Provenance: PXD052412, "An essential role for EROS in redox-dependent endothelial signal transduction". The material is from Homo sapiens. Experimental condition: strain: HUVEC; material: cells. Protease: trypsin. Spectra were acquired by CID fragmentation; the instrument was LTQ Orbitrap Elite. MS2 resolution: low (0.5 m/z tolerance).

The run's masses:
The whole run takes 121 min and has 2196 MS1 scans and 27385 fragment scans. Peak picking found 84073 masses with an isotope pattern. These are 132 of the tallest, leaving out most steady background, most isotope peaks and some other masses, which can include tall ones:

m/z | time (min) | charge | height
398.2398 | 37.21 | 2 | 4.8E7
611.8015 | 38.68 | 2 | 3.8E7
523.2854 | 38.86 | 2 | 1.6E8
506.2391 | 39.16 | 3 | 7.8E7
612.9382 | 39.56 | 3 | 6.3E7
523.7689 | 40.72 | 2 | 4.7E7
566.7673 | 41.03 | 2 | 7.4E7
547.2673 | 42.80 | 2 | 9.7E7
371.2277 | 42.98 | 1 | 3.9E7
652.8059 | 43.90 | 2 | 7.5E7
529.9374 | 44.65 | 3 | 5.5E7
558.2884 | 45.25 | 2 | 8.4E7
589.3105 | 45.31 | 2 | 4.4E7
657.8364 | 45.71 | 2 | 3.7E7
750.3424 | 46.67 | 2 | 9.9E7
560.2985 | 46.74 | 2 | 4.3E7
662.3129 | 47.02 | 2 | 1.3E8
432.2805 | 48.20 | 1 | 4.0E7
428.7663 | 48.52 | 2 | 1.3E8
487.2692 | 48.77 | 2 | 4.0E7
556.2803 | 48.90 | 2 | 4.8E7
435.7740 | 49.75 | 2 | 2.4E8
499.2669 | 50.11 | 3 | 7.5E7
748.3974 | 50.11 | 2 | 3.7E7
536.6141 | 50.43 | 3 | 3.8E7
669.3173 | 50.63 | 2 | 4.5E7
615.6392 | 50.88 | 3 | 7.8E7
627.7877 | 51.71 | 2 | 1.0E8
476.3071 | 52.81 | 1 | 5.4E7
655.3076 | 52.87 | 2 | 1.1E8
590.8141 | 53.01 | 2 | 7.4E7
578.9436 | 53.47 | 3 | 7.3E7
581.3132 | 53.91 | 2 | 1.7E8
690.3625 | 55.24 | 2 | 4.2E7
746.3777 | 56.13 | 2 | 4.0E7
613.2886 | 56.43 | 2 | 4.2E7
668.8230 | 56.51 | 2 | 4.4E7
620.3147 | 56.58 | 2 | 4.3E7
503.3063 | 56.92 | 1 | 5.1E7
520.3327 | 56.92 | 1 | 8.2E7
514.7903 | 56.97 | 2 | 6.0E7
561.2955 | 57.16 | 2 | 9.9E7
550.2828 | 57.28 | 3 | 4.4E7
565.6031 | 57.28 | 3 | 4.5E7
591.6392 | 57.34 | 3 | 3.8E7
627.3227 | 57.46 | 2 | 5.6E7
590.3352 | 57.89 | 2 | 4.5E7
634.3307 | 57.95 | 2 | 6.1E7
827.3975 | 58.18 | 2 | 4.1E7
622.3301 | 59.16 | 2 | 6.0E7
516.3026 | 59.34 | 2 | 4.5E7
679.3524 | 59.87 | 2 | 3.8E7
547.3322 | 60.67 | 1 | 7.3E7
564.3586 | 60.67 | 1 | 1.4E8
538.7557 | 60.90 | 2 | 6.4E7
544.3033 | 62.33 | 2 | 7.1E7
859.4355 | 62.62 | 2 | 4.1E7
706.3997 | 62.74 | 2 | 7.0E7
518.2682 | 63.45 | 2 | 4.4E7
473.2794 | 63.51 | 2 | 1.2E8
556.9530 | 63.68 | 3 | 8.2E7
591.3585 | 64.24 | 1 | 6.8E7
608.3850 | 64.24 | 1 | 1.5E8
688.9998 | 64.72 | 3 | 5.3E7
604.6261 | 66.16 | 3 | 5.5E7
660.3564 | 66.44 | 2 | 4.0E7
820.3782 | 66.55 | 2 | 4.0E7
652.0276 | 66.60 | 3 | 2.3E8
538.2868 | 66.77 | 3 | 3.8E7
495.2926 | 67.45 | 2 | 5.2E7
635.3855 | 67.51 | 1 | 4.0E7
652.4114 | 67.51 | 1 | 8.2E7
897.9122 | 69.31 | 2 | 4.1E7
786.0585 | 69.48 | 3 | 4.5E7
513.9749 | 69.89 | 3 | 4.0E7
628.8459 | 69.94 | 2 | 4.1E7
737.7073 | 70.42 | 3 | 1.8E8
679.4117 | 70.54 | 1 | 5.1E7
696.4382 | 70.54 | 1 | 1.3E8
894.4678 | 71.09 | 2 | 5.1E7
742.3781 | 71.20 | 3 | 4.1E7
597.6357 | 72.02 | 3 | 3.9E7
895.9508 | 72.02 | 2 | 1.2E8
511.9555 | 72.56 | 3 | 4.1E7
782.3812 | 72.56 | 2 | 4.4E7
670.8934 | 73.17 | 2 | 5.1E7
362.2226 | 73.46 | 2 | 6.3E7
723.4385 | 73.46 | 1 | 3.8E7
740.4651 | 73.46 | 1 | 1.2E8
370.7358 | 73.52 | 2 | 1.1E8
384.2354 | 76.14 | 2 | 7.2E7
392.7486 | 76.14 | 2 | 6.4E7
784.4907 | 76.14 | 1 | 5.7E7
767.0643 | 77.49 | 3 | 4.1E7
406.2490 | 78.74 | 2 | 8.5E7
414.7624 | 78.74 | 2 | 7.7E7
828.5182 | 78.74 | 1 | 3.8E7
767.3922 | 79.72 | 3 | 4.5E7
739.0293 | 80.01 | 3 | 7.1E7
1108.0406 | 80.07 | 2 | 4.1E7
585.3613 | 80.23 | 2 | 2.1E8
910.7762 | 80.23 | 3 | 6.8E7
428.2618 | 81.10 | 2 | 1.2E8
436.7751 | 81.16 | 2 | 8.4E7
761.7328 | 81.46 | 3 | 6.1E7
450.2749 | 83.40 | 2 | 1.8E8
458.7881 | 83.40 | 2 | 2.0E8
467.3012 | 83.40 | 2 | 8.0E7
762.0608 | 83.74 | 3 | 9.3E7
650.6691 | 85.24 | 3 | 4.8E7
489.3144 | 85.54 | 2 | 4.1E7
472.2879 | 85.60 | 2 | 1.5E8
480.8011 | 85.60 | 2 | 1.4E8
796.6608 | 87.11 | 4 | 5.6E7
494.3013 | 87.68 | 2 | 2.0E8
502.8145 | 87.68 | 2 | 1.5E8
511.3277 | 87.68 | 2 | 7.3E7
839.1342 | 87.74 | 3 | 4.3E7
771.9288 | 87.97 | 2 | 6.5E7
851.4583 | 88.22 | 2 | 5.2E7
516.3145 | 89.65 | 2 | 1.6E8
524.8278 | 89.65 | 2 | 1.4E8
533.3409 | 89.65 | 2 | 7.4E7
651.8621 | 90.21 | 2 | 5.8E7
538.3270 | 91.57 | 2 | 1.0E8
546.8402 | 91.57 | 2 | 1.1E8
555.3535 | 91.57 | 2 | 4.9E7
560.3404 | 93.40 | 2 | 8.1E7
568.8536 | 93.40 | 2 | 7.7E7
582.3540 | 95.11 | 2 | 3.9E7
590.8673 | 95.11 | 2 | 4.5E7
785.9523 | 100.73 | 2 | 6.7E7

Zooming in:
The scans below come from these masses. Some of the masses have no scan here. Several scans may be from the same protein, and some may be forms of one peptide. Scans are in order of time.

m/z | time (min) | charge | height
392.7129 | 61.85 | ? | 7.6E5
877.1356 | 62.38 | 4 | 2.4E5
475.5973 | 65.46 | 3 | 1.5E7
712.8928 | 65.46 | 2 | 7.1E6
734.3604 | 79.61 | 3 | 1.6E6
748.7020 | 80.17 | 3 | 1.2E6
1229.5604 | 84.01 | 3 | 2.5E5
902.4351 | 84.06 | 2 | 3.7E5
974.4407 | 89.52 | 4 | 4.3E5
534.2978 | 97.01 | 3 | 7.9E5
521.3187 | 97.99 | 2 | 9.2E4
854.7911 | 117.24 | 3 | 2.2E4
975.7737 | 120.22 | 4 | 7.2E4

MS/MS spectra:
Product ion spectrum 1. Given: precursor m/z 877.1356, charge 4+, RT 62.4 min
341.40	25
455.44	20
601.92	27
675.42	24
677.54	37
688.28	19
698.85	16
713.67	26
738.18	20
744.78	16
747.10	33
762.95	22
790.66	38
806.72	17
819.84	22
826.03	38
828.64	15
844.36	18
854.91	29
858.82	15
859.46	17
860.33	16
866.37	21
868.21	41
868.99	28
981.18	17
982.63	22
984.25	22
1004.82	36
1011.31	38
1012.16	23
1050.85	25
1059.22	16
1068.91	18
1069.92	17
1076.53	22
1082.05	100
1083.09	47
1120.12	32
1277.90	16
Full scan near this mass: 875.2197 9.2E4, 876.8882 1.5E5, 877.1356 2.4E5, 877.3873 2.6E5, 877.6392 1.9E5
What each peak is:
- 677.54: y5 or b6
- 747.10: y21^3+
- 790.66: y6
- 1011.31: y19^2+
- 1082.05: b30^3+
Best hit: FGTEELFKDEATDGGGDNKEGEDSSVIHYDDK as its M+1 isotope (very likely, 85%)

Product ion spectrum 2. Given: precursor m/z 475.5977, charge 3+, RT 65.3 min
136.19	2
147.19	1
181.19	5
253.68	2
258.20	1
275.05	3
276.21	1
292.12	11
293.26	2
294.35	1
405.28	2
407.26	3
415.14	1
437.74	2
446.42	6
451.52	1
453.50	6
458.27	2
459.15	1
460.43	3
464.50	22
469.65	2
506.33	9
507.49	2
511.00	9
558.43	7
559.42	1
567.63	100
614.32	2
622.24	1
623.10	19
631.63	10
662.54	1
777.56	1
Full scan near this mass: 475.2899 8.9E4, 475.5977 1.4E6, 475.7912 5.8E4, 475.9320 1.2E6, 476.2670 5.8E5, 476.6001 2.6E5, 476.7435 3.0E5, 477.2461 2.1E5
What each peak is:
- 275.05: b2-NH3
- 292.12: b2
- 407.26: y3
- 453.50: y8^2+
- 460.43: b8^2+
- 506.33: y4
- 507.49: y4 isotope
- 511.00: y9^2+
- 558.43: y10-H2O^2+
- 567.63: y10^2+
- 631.63: y11^2+
Best hit: YQLDKDGVVLFK (near certain, 99%)

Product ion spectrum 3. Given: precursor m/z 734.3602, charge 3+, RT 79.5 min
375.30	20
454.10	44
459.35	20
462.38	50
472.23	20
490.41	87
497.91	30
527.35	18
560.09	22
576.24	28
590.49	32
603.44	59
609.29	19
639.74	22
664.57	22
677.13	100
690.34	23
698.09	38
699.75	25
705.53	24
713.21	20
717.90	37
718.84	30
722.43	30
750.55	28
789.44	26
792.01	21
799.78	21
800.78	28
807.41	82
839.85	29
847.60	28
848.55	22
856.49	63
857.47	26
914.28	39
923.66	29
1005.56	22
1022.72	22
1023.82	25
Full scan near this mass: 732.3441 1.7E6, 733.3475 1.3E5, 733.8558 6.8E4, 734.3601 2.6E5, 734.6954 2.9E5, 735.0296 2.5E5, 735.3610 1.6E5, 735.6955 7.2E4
What each peak is:
- 375.30: y3
- 462.38: b8^2+
- 490.41: y4
- 590.49: y10^2+
- 603.44: y5
- 664.57: b6
- 698.09: b12^2+
- 705.53: y12^2+
- 750.55: y6
- 807.41: y7
- 847.60: b15-H2O^2+
- 856.49: b15^2+
- 914.28: b16^2+
- 923.66: b8
- 1022.72: b9
Best hit: LHDINAQMVEDQGFLDSLR (near certain, 99%)

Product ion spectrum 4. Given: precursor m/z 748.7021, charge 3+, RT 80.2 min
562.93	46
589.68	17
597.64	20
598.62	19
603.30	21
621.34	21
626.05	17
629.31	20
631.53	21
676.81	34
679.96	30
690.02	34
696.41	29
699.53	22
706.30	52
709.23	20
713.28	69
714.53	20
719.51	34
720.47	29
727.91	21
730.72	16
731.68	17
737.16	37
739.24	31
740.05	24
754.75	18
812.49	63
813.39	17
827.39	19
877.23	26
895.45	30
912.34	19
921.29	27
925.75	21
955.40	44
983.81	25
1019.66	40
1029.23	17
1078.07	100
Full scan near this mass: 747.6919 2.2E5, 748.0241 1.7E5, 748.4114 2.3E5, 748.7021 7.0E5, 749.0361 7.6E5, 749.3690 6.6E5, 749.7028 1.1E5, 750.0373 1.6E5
What each peak is:
- 562.93: b13^2+
- 603.30: y6-H2O
- 621.34: y6
- 706.30: b16^2+
- 713.28: b8
- 812.49: b18^2+
- 877.23: b19^2+
- 1019.66: b22-H2O^2+
- 1078.07: b23^2+
Best hit: TGPAATTLPDGAAAESLVESSEVA (toss-up, 60%)

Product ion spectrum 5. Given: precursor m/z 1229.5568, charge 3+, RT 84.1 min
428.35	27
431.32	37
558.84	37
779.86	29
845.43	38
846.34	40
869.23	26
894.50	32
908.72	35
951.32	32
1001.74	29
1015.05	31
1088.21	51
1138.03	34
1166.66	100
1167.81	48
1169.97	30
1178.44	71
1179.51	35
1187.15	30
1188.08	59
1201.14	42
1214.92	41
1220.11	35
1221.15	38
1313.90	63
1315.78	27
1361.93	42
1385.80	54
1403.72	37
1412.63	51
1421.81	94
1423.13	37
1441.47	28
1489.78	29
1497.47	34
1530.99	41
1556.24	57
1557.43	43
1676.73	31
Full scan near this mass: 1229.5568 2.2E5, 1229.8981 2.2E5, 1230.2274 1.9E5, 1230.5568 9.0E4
What each peak is:
- 431.32: y4
- 908.72: y9
- 1166.66: y12
- 1167.81: y12 isotope
- 1178.44: b24-H2O^2+
- 1187.15: b24^2+
- 1214.92: b14
- 1313.90: y13
- 1361.93: b15
- 1497.47: b31^2+
Best hit: KPGAGDTAFPGTGGFSATFDYQQAFGNSTGGFDGQAR as its M+1 isotope (long shot, 30%) or KPGAGDTAFPGTGGFSATFDYQQAFGN(deam)STGGFDGQAR (long shot, 15%) or KPGAGDTAFPGTGGFSATFDYQ(deam)QAFGNSTGGFDGQAR (long shot, 10%)

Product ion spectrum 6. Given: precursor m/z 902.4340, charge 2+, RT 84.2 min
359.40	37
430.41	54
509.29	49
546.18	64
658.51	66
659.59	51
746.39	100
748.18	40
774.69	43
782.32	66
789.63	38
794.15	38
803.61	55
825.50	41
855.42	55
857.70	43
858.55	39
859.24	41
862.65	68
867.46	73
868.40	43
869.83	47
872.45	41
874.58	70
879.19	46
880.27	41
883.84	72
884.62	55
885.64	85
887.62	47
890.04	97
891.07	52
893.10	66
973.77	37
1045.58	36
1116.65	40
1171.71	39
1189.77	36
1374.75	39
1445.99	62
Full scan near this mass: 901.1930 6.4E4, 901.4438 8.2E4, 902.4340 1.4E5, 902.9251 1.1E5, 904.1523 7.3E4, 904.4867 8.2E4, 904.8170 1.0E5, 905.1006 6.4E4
What each peak is:
- 430.41: y4
- 746.39: y8
- 874.58: b7
- 1045.58: y11
- 1374.75: b13
Best hit: RLFVENDSPSDGGTPGR (very likely, 90%)

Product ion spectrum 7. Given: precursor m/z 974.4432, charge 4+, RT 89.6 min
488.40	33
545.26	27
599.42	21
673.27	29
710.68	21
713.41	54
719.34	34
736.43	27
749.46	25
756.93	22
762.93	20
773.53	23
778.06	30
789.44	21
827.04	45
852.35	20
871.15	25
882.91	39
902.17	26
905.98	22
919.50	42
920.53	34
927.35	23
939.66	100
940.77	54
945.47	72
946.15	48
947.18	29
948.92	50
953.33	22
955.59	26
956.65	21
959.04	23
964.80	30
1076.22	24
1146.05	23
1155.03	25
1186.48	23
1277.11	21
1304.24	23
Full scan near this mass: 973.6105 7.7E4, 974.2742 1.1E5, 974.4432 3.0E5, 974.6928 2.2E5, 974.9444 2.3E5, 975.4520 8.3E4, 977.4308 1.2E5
What each peak is: no assignments
Best hit: no peptide assigned

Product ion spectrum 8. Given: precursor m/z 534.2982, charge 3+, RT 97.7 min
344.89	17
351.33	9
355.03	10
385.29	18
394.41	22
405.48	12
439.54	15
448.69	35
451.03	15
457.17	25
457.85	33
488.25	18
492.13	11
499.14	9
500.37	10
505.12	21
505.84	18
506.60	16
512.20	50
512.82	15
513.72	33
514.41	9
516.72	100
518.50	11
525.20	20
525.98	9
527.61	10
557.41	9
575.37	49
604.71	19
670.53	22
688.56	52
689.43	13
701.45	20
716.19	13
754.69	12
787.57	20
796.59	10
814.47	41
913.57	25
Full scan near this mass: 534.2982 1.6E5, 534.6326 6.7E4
What each peak is:
- 344.89: y6^2+
- 351.33: b7^2+
- 394.41: y7^2+
- 451.03: y8^2+
- 488.25: y4
- 500.37: y9^2+
- 513.72: b10^2+
- 557.41: b11^2+ or y5-H2O
- 575.37: y5
- 670.53: b13^2+ or y6-H2O
- 688.56: y6
- 689.43: y6 isotope
- 701.45: b7
- 787.57: y7
- 814.47: b8
- 913.57: b9
Best hit: SDQVN(deam)GVLVLSLLDK (likely, 80%) or SDQ(deam)VNGVLVLSLLDK (long shot, 5%)

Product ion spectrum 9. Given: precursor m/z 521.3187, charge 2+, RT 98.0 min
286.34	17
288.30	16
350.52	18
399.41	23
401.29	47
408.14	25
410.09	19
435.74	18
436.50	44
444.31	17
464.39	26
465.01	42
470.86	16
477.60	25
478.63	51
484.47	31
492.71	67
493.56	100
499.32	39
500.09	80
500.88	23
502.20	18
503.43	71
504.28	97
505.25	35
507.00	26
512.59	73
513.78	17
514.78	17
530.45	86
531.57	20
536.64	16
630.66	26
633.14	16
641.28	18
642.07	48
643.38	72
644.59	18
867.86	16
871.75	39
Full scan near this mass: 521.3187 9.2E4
What each peak is:
- 286.34: b3
- 288.30: y2
- 399.41: b4
- 401.29: y3
- 436.50: y7^2+
- 512.59: precursor-H2O^2+
- 530.45: y4
- 531.57: y4 isotope
- 643.38: y5
- 871.75: y7
Best hit: GLDLLEILR (near certain, 99%)

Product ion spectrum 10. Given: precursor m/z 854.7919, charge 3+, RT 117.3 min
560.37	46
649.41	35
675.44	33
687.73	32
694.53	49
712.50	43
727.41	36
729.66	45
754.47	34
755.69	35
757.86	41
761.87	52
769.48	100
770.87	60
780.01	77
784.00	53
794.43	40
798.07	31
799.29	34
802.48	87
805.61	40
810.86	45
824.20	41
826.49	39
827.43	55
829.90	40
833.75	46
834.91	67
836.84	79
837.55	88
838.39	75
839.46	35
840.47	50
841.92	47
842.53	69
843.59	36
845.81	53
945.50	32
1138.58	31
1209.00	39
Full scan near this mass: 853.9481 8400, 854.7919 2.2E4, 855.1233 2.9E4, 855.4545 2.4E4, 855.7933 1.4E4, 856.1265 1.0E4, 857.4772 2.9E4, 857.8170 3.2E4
What each peak is:
- 560.37: y5
- 802.48: y7
- 829.90: y15^2+
- 945.50: b18^2+
- 1138.58: b11
- 1209.00: b23^2+
Best hit: LSALDTSESSFTPLVVIELAQDVK (toss-up, 55%)

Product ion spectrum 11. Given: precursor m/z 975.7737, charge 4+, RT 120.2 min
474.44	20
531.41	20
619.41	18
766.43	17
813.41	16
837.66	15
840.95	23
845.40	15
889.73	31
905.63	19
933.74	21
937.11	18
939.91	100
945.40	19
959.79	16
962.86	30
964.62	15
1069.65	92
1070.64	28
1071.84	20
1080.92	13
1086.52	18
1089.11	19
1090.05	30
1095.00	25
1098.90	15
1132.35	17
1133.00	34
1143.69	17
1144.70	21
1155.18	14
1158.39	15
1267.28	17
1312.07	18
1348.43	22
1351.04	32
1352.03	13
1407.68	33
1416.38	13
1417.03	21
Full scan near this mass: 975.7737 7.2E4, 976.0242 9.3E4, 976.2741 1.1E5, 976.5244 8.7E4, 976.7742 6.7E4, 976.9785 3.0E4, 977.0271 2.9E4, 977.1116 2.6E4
What each peak is:
- 474.44: y4
- 531.41: y5
- 619.41: b6
- 939.91: b18^2+
- 1069.65: y10
- 1070.64: y10 isotope
- 1095.00: y31^3+
- 1143.69: b22-H2O^2+
- 1351.04: b26-H2O^2+
- 1416.38: b27^2+
Best hit: N(deam)SFGVIPSTPLAIHTPLMPNQSIDVSLPLNTLGPVMK (toss-up, 50%)

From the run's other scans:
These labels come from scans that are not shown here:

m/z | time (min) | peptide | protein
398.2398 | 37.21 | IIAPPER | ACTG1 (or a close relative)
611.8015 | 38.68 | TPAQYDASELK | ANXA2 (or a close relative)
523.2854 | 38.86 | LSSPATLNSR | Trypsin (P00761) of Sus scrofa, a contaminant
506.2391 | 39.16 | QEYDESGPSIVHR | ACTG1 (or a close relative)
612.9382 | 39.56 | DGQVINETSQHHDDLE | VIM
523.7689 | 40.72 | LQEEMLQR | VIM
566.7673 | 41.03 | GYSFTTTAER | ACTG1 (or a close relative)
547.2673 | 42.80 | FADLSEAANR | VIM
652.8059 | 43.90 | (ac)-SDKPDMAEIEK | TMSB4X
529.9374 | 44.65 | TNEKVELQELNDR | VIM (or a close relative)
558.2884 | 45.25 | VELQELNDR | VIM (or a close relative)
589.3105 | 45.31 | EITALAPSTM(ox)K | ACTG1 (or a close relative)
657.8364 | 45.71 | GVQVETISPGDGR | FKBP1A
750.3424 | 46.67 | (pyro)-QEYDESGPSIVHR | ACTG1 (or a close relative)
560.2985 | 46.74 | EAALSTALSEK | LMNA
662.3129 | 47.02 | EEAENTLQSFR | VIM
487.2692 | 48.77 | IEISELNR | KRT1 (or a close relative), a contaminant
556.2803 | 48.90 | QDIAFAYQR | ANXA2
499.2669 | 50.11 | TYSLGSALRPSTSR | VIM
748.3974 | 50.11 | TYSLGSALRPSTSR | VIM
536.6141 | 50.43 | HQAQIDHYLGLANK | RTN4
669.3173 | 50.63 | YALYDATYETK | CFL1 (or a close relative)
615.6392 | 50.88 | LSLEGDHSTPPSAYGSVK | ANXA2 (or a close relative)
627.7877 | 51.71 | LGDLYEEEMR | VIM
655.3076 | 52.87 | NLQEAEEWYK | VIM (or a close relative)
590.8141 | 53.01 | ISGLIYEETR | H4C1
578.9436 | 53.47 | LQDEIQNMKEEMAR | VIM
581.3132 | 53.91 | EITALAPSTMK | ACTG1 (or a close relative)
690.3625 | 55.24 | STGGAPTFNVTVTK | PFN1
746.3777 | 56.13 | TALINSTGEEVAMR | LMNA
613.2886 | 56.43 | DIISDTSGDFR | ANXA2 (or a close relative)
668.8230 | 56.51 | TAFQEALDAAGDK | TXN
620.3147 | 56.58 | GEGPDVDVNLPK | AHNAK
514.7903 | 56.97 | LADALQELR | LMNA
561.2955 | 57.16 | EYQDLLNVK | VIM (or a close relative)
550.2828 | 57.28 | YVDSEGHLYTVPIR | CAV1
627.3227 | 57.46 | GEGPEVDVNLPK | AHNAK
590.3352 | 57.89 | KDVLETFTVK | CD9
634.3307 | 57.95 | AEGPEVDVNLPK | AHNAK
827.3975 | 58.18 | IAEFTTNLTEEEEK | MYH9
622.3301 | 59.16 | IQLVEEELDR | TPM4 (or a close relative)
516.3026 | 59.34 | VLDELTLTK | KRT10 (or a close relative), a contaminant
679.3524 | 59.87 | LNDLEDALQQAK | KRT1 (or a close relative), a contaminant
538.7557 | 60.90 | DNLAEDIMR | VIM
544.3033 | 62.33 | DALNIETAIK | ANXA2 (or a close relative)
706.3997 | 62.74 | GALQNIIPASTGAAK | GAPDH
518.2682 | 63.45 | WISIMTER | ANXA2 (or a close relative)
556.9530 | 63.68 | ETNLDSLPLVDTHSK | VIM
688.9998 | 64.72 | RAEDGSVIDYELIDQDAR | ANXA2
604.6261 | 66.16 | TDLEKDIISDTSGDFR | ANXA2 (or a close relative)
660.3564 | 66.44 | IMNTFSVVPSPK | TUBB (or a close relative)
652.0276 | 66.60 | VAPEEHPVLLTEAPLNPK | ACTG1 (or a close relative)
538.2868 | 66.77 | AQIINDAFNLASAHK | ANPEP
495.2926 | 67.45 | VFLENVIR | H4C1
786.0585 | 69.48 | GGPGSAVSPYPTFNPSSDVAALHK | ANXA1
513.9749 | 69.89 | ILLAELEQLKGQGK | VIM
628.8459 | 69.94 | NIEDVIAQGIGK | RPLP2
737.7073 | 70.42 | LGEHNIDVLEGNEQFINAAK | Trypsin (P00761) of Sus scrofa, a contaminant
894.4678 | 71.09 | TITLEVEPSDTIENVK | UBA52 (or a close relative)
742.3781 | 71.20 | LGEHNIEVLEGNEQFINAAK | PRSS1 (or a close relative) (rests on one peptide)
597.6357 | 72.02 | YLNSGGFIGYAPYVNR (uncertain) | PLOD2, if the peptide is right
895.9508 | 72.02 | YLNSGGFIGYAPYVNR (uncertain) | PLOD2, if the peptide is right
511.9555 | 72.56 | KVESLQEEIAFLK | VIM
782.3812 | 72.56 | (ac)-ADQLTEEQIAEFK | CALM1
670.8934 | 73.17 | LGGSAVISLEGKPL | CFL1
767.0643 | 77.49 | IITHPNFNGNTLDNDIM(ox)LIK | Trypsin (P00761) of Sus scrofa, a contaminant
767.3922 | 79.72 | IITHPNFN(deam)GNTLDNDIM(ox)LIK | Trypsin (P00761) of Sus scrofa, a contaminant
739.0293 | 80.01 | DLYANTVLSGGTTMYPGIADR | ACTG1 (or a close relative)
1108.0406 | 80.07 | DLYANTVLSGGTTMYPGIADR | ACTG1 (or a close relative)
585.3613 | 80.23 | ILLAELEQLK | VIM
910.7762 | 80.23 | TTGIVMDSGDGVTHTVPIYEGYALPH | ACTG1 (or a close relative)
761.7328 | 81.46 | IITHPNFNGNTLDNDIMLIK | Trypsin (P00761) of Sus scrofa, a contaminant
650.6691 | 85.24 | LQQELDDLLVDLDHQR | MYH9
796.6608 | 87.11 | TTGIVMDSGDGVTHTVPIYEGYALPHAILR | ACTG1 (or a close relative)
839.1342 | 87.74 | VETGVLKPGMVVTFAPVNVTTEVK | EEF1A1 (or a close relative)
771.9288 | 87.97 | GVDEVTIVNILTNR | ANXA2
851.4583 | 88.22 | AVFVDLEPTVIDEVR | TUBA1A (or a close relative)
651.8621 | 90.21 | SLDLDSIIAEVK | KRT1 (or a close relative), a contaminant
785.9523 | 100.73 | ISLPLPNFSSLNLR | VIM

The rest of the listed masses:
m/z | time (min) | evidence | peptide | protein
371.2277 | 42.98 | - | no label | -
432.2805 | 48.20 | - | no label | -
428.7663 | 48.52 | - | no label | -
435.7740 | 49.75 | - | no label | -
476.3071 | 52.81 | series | likely a PEG-type polymer or detergent, one of a series with steps of C2H4O | -
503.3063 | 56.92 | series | likely a PEG-type polymer or detergent, one of a series with steps of C2H4O | -
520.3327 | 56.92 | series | likely a PEG-type polymer or detergent, one of a series with steps of C2H4O | -
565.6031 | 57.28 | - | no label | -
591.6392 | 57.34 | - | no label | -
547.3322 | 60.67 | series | likely a PEG-type polymer or detergent, one of a series with steps of C2H4O | -
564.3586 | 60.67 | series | likely a PEG-type polymer or detergent, one of a series with steps of C2H4O | -
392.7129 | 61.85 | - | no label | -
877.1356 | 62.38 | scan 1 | FGTEELFKDEATDGGGDNKEGEDSSVIHYDDK as its M+1 isotope | CHD4
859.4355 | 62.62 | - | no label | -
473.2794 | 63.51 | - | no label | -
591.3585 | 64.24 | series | likely a PEG-type polymer or detergent, one of a series with steps of C2H4O | -
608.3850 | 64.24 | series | likely a PEG-type polymer or detergent, one of a series with steps of C2H4O | -
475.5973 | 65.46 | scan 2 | YQLDKDGVVLFK | P4HB
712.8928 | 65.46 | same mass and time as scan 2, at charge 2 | YQLDKDGVVLFK | P4HB
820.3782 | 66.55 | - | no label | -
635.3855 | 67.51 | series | likely a PEG-type polymer or detergent, one of a series with steps of C2H4O | -
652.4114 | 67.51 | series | likely a PEG-type polymer or detergent, one of a series with steps of C2H4O | -
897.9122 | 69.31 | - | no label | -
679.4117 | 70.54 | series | likely a PEG-type polymer or detergent, one of a series with steps of C2H4O | -
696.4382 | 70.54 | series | likely a PEG-type polymer or detergent, one of a series with steps of C2H4O | -
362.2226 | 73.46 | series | likely a PEG-type polymer or detergent, one of a series with steps of C2H4O | -
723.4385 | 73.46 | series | likely a PEG-type polymer or detergent, one of a series with steps of C2H4O | -
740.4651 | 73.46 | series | likely a PEG-type polymer or detergent, one of a series with steps of C2H4O | -
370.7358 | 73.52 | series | likely a PEG-type polymer or detergent, one of a series with steps of C2H4O | -
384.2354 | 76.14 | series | likely a PEG-type polymer or detergent, one of a series with steps of C2H4O | -
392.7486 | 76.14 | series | likely a PEG-type polymer or detergent, one of a series with steps of C2H4O | -
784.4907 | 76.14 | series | likely a PEG-type polymer or detergent, one of a series with steps of C2H4O | -
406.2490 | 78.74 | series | likely a PEG-type polymer or detergent, one of a series with steps of C2H4O | -
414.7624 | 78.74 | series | likely a PEG-type polymer or detergent, one of a series with steps of C2H4O | -
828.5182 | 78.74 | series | likely a PEG-type polymer or detergent, one of a series with steps of C2H4O | -
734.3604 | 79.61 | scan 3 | LHDINAQMVEDQGFLDSLR | AP2B1
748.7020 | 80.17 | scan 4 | TGPAATTLPDGAAAESLVESSEVA (uncertain) | P4HB, if the peptide is right
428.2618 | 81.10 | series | likely a PEG-type polymer or detergent, one of a series with steps of C2H4O | -
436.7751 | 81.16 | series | likely a PEG-type polymer or detergent, one of a series with steps of C2H4O | -
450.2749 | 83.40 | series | likely a PEG-type polymer or detergent, one of a series with steps of C2H4O | -
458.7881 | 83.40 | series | likely a PEG-type polymer or detergent, one of a series with steps of C2H4O | -
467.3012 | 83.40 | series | likely a PEG-type polymer or detergent, one of a series with steps of C2H4O | -
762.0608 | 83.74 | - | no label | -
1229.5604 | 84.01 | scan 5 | KPGAGDTAFPGTGGFSATFDYQQAFGNSTGGFDGQAR as its M+1 isotope (only a guess) | RBM14, if the peptide is right
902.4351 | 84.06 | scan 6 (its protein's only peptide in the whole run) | RLFVENDSPSDGGTPGR | RBL2 (rests on one peptide)
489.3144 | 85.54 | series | likely a PEG-type polymer or detergent, one of a series with steps of C2H4O | -
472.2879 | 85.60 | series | likely a PEG-type polymer or detergent, one of a series with steps of C2H4O | -
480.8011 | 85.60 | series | likely a PEG-type polymer or detergent, one of a series with steps of C2H4O | -
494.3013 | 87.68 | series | likely a PEG-type polymer or detergent, one of a series with steps of C2H4O | -
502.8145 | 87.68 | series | likely a PEG-type polymer or detergent, one of a series with steps of C2H4O | -
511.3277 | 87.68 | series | likely a PEG-type polymer or detergent, one of a series with steps of C2H4O | -
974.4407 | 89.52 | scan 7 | no label | -
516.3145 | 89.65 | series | likely a PEG-type polymer or detergent, one of a series with steps of C2H4O | -
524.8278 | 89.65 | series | likely a PEG-type polymer or detergent, one of a series with steps of C2H4O | -
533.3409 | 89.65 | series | likely a PEG-type polymer or detergent, one of a series with steps of C2H4O | -
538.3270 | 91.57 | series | likely a PEG-type polymer or detergent, one of a series with steps of C2H4O | -
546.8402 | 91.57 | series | likely a PEG-type polymer or detergent, one of a series with steps of C2H4O | -
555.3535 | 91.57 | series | likely a PEG-type polymer or detergent, one of a series with steps of C2H4O | -
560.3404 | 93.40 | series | likely a PEG-type polymer or detergent, one of a series with steps of C2H4O | -
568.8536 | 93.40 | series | likely a PEG-type polymer or detergent, one of a series with steps of C2H4O | -
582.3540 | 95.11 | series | likely a PEG-type polymer or detergent, one of a series with steps of C2H4O | -
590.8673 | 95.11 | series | likely a PEG-type polymer or detergent, one of a series with steps of C2H4O | -
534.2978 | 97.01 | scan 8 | SDQVN(deam)GVLVLSLLDK (site uncertain) | CAVIN1
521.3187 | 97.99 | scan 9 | GLDLLEILR | CNP
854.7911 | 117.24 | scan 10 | LSALDTSESSFTPLVVIELAQDVK (uncertain) | ANO10, if the peptide is right
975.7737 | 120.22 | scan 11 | N(deam)SFGVIPSTPLAIHTPLMPNQSIDVSLPLNTLGPVMK (only a guess) | AP2B1, if the peptide is right